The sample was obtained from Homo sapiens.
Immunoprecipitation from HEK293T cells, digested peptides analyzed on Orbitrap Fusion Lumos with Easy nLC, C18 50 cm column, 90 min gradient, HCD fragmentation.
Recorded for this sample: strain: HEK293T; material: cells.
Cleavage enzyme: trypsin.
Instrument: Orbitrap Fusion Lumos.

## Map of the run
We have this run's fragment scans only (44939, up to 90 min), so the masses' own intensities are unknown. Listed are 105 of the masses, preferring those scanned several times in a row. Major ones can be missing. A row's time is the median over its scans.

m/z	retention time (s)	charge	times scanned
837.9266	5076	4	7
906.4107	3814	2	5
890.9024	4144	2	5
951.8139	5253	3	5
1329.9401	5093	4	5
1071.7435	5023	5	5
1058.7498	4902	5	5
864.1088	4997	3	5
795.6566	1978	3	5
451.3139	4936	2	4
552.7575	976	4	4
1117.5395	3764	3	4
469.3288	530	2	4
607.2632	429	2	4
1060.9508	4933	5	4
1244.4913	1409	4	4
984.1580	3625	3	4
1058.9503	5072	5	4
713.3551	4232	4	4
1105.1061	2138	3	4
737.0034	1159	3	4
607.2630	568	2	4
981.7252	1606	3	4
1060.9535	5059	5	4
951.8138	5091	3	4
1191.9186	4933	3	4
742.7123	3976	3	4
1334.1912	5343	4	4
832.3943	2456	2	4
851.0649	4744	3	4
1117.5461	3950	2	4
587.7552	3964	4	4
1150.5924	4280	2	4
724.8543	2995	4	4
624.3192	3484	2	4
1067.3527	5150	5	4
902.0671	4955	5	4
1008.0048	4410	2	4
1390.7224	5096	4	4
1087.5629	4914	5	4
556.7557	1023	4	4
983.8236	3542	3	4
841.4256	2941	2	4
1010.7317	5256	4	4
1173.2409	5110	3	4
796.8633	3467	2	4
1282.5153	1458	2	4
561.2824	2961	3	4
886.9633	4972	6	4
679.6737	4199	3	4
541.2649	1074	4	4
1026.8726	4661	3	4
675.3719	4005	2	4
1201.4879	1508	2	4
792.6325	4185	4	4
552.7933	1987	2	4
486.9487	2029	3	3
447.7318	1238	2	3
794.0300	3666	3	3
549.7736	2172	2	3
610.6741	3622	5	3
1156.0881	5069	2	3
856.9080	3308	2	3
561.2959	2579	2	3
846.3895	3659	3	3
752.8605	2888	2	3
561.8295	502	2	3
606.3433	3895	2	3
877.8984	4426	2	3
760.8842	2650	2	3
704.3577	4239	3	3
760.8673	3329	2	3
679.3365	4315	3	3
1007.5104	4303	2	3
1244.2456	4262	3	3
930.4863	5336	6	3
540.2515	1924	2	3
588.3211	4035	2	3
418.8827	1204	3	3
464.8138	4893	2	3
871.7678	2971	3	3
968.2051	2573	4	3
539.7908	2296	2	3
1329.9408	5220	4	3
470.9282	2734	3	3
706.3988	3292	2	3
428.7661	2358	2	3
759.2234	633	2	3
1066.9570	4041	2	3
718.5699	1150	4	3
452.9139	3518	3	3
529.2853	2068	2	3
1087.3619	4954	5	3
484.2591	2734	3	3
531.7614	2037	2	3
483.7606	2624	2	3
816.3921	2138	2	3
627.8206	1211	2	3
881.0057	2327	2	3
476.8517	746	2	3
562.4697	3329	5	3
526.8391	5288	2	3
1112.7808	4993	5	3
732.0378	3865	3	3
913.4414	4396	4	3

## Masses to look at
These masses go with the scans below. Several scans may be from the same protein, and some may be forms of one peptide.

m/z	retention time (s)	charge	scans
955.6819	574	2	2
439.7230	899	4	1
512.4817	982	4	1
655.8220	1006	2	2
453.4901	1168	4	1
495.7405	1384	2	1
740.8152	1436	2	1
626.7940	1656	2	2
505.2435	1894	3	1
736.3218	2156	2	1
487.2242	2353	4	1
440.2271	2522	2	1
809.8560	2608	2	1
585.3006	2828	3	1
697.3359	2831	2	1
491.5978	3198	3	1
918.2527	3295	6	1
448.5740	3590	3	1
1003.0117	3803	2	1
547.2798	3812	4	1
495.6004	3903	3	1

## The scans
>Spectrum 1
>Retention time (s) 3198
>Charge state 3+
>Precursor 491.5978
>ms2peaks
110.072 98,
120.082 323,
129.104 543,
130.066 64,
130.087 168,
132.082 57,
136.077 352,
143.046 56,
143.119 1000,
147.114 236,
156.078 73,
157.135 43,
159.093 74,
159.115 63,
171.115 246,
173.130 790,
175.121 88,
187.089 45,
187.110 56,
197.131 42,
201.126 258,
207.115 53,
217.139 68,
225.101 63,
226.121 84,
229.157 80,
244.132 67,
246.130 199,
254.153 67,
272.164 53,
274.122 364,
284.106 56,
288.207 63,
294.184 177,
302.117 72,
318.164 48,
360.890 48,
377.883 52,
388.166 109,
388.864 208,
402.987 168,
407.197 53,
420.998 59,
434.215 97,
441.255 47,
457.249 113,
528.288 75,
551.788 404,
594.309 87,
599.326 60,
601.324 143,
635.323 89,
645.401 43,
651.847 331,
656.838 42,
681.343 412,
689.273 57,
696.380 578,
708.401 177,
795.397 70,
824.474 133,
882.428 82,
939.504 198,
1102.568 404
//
Call: AVTVYDKPASFFK
Certainty: 99%
Peak labels: 147.114 = y1; 294.184 = y2; 441.255 = y3; 528.288 = y4; 599.326 = y5; 696.380 = y6; 824.474 = y7; 939.504 = y8; 1102.568 = y9; 551.788 = y9²⁺; 601.324 = y10²⁺; 651.847 = y11²⁺; 171.115 = b2; 272.164 = b3; 129.104 = y1-H2O; 130.087 = y1-NH3; 254.153 = b3-H2O; 143.119 = a2; 173.130 = VT-CO internal; 201.126 = VT internal; 244.132 = DK internal; 407.197 = YDK internal; 120.082 = imm. F; 136.077 = imm. Y

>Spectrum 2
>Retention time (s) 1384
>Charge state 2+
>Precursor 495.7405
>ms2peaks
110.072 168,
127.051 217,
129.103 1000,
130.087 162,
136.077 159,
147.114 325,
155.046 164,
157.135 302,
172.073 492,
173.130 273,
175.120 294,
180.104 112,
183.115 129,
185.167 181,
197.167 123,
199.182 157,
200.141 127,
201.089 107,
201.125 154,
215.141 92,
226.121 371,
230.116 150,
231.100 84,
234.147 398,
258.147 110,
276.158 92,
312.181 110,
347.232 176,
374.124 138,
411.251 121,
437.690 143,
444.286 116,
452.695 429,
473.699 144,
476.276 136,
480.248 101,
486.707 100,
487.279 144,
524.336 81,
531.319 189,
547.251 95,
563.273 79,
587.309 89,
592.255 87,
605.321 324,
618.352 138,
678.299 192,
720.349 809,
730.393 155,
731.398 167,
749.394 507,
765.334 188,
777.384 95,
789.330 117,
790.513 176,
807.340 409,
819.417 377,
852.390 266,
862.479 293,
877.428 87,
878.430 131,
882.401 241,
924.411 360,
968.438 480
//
Call: GNVDEELSK
Certainty: 99%
Peak labels: 147.114 = y1; 234.147 = y2; 347.232 = y3; 476.276 = y4; 605.321 = y5; 720.349 = y6; 819.417 = y7; 172.073 = b2; 129.103 = y1-H2O; 130.087 = y1-NH3; 587.309 = y5-H2O; 155.046 = b2-NH3; 374.124 = DEE internal

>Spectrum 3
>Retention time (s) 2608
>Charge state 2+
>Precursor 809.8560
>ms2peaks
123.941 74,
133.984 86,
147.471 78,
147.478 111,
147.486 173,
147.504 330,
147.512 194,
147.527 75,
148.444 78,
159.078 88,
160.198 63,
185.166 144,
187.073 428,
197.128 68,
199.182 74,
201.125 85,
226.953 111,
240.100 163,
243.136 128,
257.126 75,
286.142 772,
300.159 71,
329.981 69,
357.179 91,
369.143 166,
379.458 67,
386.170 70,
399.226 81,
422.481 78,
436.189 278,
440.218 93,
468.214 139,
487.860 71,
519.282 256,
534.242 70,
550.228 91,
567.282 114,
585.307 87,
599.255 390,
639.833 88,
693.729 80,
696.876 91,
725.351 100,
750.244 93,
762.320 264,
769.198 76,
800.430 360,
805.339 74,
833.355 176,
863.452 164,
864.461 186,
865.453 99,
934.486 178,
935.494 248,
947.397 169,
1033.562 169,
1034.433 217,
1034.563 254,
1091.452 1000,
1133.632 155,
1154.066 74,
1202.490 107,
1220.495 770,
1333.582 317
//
Call: GEVLEGSNAYYC[Carbamidomethyl]EK
Certainty: 99%
Peak labels: 436.189 = y3; 599.255 = y4; 762.320 = y5; 833.355 = y6; 947.397 = y7; 1034.433 = y8; 1091.452 = y9; 1220.495 = y10; 1333.582 = y11; 187.073 = b2; 286.142 = b3; 399.226 = b4; 1202.490 = y10-H2O; 567.282 = b6-H2O; 159.078 = a2; 243.136 = LE internal; 300.159 = LEG internal
Further peaks fit a co-eluting peptide: QQEVVVAGSSLPTSSK, charge 2, m/z 808.93; its peaks: 257.126 = b2; 386.170 = b3; 519.282 = y5; 863.452 = y9; 934.486 = y10; 1033.562 = y11

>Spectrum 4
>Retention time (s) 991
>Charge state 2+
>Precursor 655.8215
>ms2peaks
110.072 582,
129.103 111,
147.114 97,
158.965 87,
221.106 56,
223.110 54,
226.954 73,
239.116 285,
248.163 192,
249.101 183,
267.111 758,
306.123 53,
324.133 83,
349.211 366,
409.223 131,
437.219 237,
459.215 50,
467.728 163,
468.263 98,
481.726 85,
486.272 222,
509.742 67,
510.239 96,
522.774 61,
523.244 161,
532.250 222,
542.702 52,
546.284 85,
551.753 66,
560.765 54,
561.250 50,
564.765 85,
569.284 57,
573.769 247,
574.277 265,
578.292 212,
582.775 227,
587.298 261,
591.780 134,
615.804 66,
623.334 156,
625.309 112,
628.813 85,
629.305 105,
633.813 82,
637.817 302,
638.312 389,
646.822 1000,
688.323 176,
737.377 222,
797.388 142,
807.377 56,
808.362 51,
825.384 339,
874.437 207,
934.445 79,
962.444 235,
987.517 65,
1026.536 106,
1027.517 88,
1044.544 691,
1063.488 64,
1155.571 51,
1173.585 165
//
Call: HEGLHNHHTTK
Certainty: 99%
Peak labels: 147.114 = y1; 248.163 = y2; 349.211 = y3; 486.272 = y4; 623.334 = y5; 737.377 = y6; 874.437 = y7; 987.517 = y8; 1044.544 = y9; 522.774 = y9²⁺; 1173.585 = y10; 587.298 = y10²⁺; 267.111 = b2; 324.133 = b3; 437.219 = b4; 574.277 = b5; 688.323 = b6; 825.384 = b7; 962.444 = b8; 481.726 = b8²⁺; 1063.488 = b9; 532.250 = b9²⁺; 582.775 = b10²⁺; 129.103 = y1-H2O; 468.263 = y4-H2O; 1026.536 = y9-H2O; 1027.517 = y9-NH3; 1155.571 = y10-H2O; 578.292 = y10-H2O²⁺; 249.101 = b2-H2O; 306.123 = b3-H2O; 807.377 = b7-H2O; 808.362 = b7-NH3; 523.244 = b9-H2O²⁺; 573.769 = b10-H2O²⁺; 239.116 = a2; 409.223 = a4; 546.284 = a5; 797.388 = a7; 934.445 = a8; 646.822 = p-H2O²⁺; 110.072 = imm. H

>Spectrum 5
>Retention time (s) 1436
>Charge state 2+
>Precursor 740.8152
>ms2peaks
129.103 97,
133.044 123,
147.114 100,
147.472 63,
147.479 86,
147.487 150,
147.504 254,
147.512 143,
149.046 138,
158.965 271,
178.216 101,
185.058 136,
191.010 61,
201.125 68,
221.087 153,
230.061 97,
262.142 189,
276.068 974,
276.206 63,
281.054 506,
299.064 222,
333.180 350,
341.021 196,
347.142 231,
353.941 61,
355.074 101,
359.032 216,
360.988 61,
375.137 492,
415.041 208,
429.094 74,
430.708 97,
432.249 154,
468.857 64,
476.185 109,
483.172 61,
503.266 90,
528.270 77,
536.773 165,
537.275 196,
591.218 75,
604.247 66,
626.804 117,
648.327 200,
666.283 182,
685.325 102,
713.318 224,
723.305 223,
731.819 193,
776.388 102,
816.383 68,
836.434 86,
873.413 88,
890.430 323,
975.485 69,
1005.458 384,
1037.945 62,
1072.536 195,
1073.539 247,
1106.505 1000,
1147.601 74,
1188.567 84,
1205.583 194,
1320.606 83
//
Call: C[Carbamidomethyl]DVTDNQSEVADK
Certainty: 99%
Peak labels: 147.114 = y1; 262.142 = y2; 333.180 = y3; 432.249 = y4; 648.327 = y6; 776.388 = y7; 890.430 = y8; 1005.458 = y9; 1106.505 = y10; 1205.583 = y11; 1320.606 = y12; 276.068 = b2; 375.137 = b3; 476.185 = b4; 591.218 = b5; 129.103 = y1-H2O; 133.044 = a1; 347.142 = a3; 731.819 = p-H2O²⁺; 201.125 = VT internal

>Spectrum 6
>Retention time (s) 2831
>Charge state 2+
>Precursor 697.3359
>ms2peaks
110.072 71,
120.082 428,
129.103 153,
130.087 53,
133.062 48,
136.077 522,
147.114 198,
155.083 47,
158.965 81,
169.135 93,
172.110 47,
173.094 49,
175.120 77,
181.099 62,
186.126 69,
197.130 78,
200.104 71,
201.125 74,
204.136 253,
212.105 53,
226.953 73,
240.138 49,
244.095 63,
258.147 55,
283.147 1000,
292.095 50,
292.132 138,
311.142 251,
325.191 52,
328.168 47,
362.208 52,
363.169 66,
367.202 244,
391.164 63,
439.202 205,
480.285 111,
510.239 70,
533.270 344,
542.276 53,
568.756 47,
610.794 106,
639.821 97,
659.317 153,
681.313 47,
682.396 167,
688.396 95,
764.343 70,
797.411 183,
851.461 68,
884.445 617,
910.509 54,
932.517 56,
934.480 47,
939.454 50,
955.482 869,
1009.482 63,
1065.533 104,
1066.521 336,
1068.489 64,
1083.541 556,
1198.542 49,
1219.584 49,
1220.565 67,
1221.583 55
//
Call: FYQASTSELYGK
Certainty: 99%
Peak labels: 147.114 = y1; 204.136 = y2; 367.202 = y3; 480.285 = y4; 797.411 = y7; 884.445 = y8; 955.482 = y9; 1083.541 = y10; 542.276 = y10²⁺; 311.142 = b2; 439.202 = b3; 510.239 = b4; 129.103 = y1-H2O; 130.087 = y1-NH3; 186.126 = y2-H2O; 1065.533 = y10-H2O; 1066.521 = y10-NH3; 533.270 = y10-H2O²⁺; 283.147 = a2; 172.110 = QA-CO internal; 200.104 = QA internal; 292.132 = YQ internal; 363.169 = YQA internal; 120.082 = imm. F; 136.077 = imm. Y

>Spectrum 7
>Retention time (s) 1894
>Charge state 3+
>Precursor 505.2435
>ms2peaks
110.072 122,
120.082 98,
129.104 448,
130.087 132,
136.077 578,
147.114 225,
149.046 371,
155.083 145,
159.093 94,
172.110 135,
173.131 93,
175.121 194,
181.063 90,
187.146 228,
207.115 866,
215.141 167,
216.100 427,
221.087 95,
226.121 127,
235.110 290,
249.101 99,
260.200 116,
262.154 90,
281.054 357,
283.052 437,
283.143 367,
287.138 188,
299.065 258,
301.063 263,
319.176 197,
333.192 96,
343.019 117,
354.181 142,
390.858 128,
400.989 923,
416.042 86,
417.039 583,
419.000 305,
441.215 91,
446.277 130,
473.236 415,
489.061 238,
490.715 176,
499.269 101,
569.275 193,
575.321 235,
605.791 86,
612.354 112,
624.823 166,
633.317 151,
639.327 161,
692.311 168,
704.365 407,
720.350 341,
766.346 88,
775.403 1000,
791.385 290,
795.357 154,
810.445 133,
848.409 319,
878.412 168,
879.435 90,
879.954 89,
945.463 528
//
Call: SQAPGQPGASQWGSR
Certainty: 99%
Peak labels: 175.121 = y1; 262.154 = y2; 319.176 = y3; 633.317 = y5; 720.350 = y6; 791.385 = y7; 848.409 = y8; 945.463 = y9; 473.236 = y9²⁺; 216.100 = b2; 287.138 = b3; 441.215 = b5; 569.275 = b6; 605.791 = y12-NH3²⁺; 226.121 = APG internal; 283.143 = PGQ internal; 354.181 = QAPG internal; 159.093 = imm. W

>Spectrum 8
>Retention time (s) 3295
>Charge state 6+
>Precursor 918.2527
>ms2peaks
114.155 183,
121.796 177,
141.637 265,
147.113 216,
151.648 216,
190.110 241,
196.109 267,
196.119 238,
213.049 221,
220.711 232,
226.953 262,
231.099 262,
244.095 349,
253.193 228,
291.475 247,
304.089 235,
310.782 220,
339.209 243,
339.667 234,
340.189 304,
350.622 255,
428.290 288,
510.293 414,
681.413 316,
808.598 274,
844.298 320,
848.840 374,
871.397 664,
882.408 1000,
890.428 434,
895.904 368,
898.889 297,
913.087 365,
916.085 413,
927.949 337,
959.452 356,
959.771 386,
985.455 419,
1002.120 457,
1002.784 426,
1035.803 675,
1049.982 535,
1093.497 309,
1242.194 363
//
Call: no peptide assigned

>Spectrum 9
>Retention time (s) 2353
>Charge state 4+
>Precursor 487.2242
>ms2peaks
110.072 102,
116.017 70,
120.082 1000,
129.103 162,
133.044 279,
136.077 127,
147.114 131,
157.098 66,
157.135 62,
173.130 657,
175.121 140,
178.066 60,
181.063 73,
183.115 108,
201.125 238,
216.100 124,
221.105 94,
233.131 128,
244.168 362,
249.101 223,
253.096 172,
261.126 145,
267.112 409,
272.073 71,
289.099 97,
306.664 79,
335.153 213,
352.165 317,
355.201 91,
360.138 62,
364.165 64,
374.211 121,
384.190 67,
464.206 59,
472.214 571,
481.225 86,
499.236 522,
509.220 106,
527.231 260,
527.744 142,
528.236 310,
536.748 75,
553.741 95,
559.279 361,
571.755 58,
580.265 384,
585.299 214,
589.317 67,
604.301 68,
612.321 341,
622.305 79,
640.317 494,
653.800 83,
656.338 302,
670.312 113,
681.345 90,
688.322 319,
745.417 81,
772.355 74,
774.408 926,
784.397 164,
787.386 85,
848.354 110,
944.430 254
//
Call: EHPYLFSQC[Carbamidomethyl]QAIHC[Carbamidomethyl]R
Certainty: 99%
Peak labels: 175.121 = y1; 335.153 = y2; 472.214 = y3; 585.299 = y4; 656.338 = y5; 784.397 = y6; 944.430 = y7; 536.748 = y8²⁺; 580.265 = y9²⁺; 653.800 = y10²⁺; 267.112 = b2; 364.165 = b3; 527.231 = b4; 640.317 = b5; 787.386 = b6; 384.190 = y6-NH3²⁺; 464.206 = y7-NH3²⁺; 528.236 = y8-NH3²⁺; 571.755 = y9-NH3²⁺; 249.101 = b2-H2O; 509.220 = b4-H2O; 622.305 = b5-H2O; 499.236 = a4; 612.321 = a5; 216.100 = SQ internal; 233.131 = PY-CO internal; 261.126 = PY internal; 289.099 = QC[Carbamidomethyl] internal; 360.138 = C[Carbamidomethyl]QA internal; 374.211 = PYL internal; 110.072 = imm. H; 120.082 = imm. F; 133.044 = imm. C(cam); 136.077 = imm. Y

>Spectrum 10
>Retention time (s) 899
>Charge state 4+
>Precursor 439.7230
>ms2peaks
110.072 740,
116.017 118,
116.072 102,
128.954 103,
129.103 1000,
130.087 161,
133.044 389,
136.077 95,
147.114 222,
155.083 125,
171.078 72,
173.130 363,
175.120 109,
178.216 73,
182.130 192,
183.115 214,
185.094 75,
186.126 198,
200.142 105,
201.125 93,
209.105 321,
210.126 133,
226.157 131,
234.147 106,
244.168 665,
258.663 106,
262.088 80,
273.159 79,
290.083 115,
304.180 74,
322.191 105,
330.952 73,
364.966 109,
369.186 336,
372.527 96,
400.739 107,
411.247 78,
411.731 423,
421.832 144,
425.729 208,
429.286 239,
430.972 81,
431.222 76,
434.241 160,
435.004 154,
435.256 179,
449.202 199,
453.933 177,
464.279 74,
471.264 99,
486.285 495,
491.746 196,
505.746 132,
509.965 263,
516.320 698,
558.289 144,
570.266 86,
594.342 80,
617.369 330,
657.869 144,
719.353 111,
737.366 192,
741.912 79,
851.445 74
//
Call: HALKN[Deamidated]GDIC[Carbamidomethyl]ETSGKPK
Certainty: 95%
Peak labels: 147.114 = y1; 244.168 = y2; 429.286 = y4; 516.320 = y5; 258.663 = y5²⁺; 617.369 = y6; 209.105 = b2; 322.191 = b3; 737.366 = b7; 369.186 = b7²⁺; 425.729 = b8²⁺; 505.746 = b9²⁺; 570.266 = b10²⁺; 129.103 = y1-H2O; 130.087 = y1-NH3; 226.157 = y2-H2O; 304.180 = b3-H2O; 719.353 = b7-H2O; 273.159 = SGK internal; 110.072 = imm. H; 133.044 = imm. C(cam)

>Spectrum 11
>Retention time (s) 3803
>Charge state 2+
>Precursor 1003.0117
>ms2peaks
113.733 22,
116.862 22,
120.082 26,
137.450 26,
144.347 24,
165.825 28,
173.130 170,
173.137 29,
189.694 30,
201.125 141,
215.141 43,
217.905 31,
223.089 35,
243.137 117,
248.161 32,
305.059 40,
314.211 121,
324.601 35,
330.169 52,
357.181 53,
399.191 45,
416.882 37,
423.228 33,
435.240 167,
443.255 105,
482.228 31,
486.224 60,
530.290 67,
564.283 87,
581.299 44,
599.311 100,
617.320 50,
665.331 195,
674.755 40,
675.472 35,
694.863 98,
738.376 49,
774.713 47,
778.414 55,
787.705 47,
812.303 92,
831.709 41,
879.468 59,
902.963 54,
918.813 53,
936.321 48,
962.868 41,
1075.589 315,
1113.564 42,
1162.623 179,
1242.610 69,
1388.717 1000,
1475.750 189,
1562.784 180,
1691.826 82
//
Call: TVIESSPESPVTITEPYR
Certainty: 99%
Peak labels: 435.240 = y3; 564.283 = y4; 665.331 = y5; 778.414 = y6; 879.468 = y7; 1075.589 = y9; 1162.623 = y10; 1388.717 = y12; 694.863 = y12²⁺; 1475.750 = y13; 738.376 = y13²⁺; 1562.784 = y14; 1691.826 = y15; 902.963 = y16²⁺; 201.125 = b2; 314.211 = b3; 443.255 = b4; 530.290 = b5; 617.320 = b6; 599.311 = b6-H2O; 173.130 = a2; 215.141 = TI internal; 243.137 = IE internal; 330.169 = IES internal

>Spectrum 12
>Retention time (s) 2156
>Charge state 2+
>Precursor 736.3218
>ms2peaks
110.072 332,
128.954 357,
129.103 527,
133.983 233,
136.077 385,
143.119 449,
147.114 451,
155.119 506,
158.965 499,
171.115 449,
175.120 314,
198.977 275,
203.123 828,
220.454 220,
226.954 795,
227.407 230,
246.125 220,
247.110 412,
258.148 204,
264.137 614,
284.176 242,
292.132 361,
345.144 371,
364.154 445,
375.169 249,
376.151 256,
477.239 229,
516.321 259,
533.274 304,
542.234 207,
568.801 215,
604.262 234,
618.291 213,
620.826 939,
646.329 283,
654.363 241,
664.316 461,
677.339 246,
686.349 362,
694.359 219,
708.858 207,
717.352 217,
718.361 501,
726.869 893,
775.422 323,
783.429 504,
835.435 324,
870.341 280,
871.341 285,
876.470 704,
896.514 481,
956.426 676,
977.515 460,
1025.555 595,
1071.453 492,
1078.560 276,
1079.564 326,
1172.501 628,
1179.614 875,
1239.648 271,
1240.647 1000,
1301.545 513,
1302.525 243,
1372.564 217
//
Call: VAETDYEMETQR
Certainty: 99%
Peak labels: 175.120 = y1; 533.274 = y4; 664.316 = y5; 956.426 = y7; 1071.453 = y8; 1172.501 = y9; 1301.545 = y10; 171.115 = b2; 143.119 = a2; 136.077 = imm. Y

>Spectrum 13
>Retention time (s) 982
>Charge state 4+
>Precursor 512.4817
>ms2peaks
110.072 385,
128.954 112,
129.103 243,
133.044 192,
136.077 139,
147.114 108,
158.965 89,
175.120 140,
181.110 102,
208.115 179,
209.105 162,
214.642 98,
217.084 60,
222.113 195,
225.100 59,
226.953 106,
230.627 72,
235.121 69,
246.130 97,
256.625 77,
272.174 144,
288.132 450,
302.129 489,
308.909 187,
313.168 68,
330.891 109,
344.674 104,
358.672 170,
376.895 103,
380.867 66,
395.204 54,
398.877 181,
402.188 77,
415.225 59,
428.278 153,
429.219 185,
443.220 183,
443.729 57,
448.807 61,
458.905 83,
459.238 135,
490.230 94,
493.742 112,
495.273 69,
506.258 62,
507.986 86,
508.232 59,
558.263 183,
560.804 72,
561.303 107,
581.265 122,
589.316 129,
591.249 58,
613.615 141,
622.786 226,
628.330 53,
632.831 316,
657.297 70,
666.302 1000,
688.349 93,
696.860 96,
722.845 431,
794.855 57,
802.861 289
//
Call: HAPHC[Carbamidomethyl]LSEEEGEQDRPR
Certainty: 99%
Peak labels: 175.120 = y1; 272.174 = y2; 428.278 = y3; 214.642 = y3²⁺; 429.219 = y7²⁺; 493.742 = y8²⁺; 558.263 = y9²⁺; 622.786 = y10²⁺; 666.302 = y11²⁺; 722.845 = y12²⁺; 802.861 = y13²⁺; 581.265 = y14³⁺; 613.615 = y15³⁺; 209.105 = b2; 443.220 = b4; 222.113 = b4²⁺; 302.129 = b5²⁺; 358.672 = b6²⁺; 402.188 = b7²⁺; 657.297 = y11-H2O²⁺; 181.110 = a2; 415.225 = a4; 507.986 = p-H2O⁴⁺; 508.232 = p-NH3⁴⁺; 217.084 = SE internal; 235.121 = PH internal; 110.072 = imm. H; 133.044 = imm. C(cam)

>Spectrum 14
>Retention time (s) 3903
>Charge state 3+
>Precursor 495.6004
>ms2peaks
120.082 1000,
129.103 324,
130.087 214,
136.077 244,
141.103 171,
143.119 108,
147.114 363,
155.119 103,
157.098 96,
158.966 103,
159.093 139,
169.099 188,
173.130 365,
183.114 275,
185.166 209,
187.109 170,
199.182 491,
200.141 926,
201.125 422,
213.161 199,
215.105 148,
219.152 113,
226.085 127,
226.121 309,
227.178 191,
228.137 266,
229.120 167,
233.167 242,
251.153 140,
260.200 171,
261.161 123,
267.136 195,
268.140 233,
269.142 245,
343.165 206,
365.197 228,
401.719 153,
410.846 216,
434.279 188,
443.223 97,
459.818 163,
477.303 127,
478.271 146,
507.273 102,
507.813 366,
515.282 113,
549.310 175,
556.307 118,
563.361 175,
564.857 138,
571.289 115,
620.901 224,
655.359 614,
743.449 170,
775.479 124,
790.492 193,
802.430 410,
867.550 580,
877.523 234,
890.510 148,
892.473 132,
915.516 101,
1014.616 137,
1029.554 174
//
Call: NLVENLFSNGHIK
Certainty: 99%
Peak labels: 147.114 = y1; 260.200 = y2; 655.359 = y6; 802.430 = y7; 401.719 = y7²⁺; 915.516 = y8; 1029.554 = y9; 515.282 = y9²⁺; 228.137 = b2; 129.103 = y1-H2O; 130.087 = y1-NH3; 571.289 = y10-NH3²⁺; 200.141 = a2; 343.165 = VEN internal; 120.082 = imm. F

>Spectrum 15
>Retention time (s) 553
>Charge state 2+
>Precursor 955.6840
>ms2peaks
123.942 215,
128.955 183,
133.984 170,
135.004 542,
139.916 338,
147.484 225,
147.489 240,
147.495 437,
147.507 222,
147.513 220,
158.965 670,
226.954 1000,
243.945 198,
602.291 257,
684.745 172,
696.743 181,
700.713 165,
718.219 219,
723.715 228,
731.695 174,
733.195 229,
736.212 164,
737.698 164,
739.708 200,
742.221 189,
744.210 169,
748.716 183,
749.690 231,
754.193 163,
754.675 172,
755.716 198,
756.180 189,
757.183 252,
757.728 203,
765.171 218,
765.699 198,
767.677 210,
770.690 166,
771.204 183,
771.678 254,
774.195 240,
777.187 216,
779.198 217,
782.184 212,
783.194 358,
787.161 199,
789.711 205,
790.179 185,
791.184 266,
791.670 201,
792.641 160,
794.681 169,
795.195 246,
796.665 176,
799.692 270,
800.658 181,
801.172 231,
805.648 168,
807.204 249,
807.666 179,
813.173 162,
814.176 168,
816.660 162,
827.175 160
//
Call: unidentified

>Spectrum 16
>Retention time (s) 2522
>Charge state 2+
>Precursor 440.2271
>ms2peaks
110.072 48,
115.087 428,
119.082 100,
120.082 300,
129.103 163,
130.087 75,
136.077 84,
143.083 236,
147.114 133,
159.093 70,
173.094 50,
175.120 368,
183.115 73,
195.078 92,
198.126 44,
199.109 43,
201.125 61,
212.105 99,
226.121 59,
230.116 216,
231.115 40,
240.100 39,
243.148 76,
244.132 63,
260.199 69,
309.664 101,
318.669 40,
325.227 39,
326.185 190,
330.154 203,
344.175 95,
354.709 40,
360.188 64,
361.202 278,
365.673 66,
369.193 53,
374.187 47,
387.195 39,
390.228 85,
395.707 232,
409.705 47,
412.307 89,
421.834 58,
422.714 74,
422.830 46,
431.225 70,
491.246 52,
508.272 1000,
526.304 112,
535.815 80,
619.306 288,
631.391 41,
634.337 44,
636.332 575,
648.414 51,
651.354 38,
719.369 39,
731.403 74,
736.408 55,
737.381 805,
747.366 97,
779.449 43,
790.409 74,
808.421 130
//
Call: AATQFWR
Certainty: 99%
Peak labels: 175.120 = y1; 361.202 = y2; 508.272 = y3; 636.332 = y4; 318.669 = y4²⁺; 737.381 = y5; 369.193 = y5²⁺; 808.421 = y6; 143.083 = b2; 244.132 = b3; 344.175 = y2-NH3; 491.246 = y3-NH3; 619.306 = y4-NH3; 719.369 = y5-H2O; 360.188 = y5-H2O²⁺; 790.409 = y6-H2O; 395.707 = y6-H2O²⁺; 226.121 = b3-H2O; 115.087 = a2; 431.225 = p-H2O²⁺; 173.094 = AT internal; 212.105 = TQ-H2O internal; 230.116 = TQ internal; 120.082 = imm. F; 159.093 = imm. W

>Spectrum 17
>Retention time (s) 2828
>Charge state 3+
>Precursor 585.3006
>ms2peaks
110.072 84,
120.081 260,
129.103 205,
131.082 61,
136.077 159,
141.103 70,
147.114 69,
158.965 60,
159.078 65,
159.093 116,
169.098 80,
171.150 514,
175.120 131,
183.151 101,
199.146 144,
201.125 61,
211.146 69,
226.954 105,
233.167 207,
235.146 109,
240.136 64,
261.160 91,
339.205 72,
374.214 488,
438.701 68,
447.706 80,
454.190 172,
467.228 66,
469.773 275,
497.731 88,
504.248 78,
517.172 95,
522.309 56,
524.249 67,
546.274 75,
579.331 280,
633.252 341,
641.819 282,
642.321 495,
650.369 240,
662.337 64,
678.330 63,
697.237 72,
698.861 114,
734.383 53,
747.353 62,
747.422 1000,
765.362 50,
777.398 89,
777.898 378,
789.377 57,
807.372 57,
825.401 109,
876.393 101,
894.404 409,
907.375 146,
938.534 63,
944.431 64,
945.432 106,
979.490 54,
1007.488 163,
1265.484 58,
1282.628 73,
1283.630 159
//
Call: LSHEGPGSELPAGALYR
Certainty: 99%
Peak labels: 175.120 = y1; 522.309 = y4; 579.331 = y5; 650.369 = y6; 747.422 = y7; 374.214 = y7²⁺; 777.398 = y15²⁺; 201.125 = b2; 467.228 = b4; 524.249 = b5; 678.330 = b7; 765.362 = b8; 894.404 = b9; 447.706 = b9²⁺; 1007.488 = b10; 504.248 = b10²⁺; 747.353 = b8-H2O; 876.393 = b9-H2O; 438.701 = b9-H2O²⁺; 979.490 = a10; 339.205 = LPAG internal; 110.072 = imm. H; 136.077 = imm. Y

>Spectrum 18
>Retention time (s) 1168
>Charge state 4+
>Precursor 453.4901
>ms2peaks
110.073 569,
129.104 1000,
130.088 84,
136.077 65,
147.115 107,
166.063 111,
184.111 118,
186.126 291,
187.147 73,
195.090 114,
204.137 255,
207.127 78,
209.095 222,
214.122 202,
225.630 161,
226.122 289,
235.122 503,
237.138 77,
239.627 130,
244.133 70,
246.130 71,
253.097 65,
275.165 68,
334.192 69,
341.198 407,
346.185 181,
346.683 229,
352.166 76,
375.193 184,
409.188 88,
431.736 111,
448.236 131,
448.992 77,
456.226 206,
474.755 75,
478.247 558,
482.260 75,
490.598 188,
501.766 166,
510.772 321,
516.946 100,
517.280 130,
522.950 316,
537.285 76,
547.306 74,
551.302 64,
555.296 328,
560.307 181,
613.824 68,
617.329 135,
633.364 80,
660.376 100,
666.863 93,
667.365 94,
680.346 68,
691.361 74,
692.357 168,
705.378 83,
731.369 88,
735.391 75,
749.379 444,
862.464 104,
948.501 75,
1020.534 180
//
Call: unidentified

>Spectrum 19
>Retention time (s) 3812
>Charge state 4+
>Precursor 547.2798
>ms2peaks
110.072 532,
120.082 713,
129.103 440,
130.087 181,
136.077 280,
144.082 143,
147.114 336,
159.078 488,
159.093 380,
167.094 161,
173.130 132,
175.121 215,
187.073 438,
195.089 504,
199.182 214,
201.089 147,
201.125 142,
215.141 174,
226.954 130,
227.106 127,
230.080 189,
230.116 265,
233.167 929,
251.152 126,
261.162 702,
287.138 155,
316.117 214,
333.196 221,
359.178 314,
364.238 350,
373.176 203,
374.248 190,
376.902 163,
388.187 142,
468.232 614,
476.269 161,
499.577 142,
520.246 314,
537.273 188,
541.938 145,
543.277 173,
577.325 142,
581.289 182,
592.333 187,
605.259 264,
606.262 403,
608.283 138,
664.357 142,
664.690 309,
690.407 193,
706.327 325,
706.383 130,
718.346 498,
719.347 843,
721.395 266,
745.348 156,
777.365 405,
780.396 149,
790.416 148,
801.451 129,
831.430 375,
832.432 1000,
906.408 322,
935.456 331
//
Call: GHLENGHPELFHQLMLWK
Certainty: 90%
Peak labels: 147.114 = y1; 333.196 = y2; 577.325 = y4; 690.407 = y5; 721.395 = y11²⁺; 664.690 = y16³⁺; 195.089 = b2; 608.283 = b6; 745.348 = b7; 373.176 = b7²⁺; 499.577 = b13³⁺; 537.273 = b14³⁺; 129.103 = y1-H2O; 130.087 = y1-NH3; 664.357 = y10-NH3²⁺; 167.094 = a2; 110.072 = imm. H; 120.082 = imm. F; 159.093 = imm. W
Further peaks fit a co-eluting peptide: FLIIDEADR, charge 2, m/z 546.29; its peaks: 175.121 = y1; 261.162 = b2; 374.248 = b3; 605.259 = y5; 718.346 = y6; 831.430 = y7

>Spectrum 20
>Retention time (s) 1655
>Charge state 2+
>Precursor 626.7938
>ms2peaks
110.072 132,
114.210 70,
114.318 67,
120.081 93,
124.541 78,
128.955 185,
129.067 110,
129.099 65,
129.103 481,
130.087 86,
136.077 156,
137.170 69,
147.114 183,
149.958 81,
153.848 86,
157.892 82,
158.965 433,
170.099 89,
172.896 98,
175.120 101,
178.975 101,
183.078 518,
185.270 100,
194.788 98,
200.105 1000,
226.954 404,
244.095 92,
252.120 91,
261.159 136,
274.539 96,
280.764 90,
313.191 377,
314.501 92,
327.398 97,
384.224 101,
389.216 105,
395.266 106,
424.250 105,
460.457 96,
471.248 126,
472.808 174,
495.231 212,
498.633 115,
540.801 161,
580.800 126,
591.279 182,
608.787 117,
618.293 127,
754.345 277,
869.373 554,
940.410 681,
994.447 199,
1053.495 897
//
Call: AQLADYSDQNK
Certainty: 99%
Peak labels: 147.114 = y1; 261.159 = y2; 389.216 = y3; 591.279 = y5; 754.345 = y6; 869.373 = y7; 940.410 = y8; 1053.495 = y9; 200.105 = b2; 313.191 = b3; 384.224 = b4; 129.103 = y1-H2O; 130.087 = y1-NH3; 183.078 = b2-NH3; 618.293 = p-NH3²⁺; 244.095 = DQ internal; 136.077 = imm. Y

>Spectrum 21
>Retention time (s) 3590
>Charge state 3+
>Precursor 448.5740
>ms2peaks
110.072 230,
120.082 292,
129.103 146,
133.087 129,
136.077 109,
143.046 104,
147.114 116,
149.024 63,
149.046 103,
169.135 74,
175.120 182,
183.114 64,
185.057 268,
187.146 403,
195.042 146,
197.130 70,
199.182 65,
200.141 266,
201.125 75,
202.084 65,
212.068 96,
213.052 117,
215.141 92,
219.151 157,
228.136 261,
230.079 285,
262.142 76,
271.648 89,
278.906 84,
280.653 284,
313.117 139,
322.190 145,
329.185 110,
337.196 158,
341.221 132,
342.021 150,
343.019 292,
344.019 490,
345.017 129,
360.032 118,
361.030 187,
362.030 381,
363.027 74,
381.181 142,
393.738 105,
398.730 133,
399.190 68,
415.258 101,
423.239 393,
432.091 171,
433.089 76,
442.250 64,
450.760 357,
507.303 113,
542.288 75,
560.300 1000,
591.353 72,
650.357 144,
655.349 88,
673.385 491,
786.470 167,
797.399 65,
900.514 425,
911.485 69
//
Call: DNTINLIHTFR
Certainty: 99%
Peak labels: 175.120 = y1; 322.190 = y2; 423.239 = y3; 560.300 = y4; 280.653 = y4²⁺; 673.385 = y5; 337.196 = y5²⁺; 786.470 = y6; 393.738 = y6²⁺; 900.514 = y7; 450.760 = y7²⁺; 507.303 = y8²⁺; 230.079 = b2; 542.288 = y4-H2O; 271.648 = y4-H2O²⁺; 442.250 = y7-NH3²⁺; 212.068 = b2-H2O; 213.052 = b2-NH3; 313.117 = b3-H2O; 202.084 = a2; 187.146 = TI-CO internal; 197.130 = TI-H2O internal; 200.141 = IN-CO internal; 215.141 = TI internal; 228.136 = IN internal; 329.185 = NTI internal; 341.221 = INL internal; 110.072 = imm. H; 120.082 = imm. F

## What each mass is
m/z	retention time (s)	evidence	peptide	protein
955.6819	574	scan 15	not assigned	-
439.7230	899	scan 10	HALKN[Deamidated]GDIC[Carbamidomethyl]ETSGKPK	SMN1
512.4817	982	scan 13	HAPHC[Carbamidomethyl]LSEEEGEQDRPR	DNAJB6
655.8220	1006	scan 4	HEGLHNHHTTK	-
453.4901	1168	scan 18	not assigned	-
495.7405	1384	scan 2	GNVDEELSK	PPP1R2
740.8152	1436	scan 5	C[Carbamidomethyl]DVTDNQSEVADK	NUP93
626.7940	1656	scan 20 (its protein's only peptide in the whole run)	AQLADYSDQNK	STXBP4 (rests on one peptide)
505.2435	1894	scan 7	SQAPGQPGASQWGSR	DAZAP1
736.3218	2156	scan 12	VAETDYEMETQR	NF1
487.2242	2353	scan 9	EHPYLFSQC[Carbamidomethyl]QAIHC[Carbamidomethyl]R	LTA4H
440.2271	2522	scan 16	AATQFWR	PDIA4
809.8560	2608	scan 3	GEVLEGSNAYYC[Carbamidomethyl]EK	USP24
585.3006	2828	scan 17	LSHEGPGSELPAGALYR	DCTN1
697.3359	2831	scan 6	FYQASTSELYGK	GMDS
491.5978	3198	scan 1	AVTVYDKPASFFK	ALG1 (or a close relative)
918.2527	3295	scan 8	not assigned	-
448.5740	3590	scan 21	DNTINLIHTFR	ARPC2
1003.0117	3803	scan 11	TVIESSPESPVTITEPYR	GEMIN5
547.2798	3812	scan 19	GHLENGHPELFHQLMLWK	GEMIN5
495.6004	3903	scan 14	NLVENLFSNGHIK	ASCC3

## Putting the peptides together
- Scans 11 and 19: 2 peptides of Gem-associated protein 5 (GEMIN5, Q8TEQ6). These scans cover residues 616-633 and 912-929 of its 1508 residues.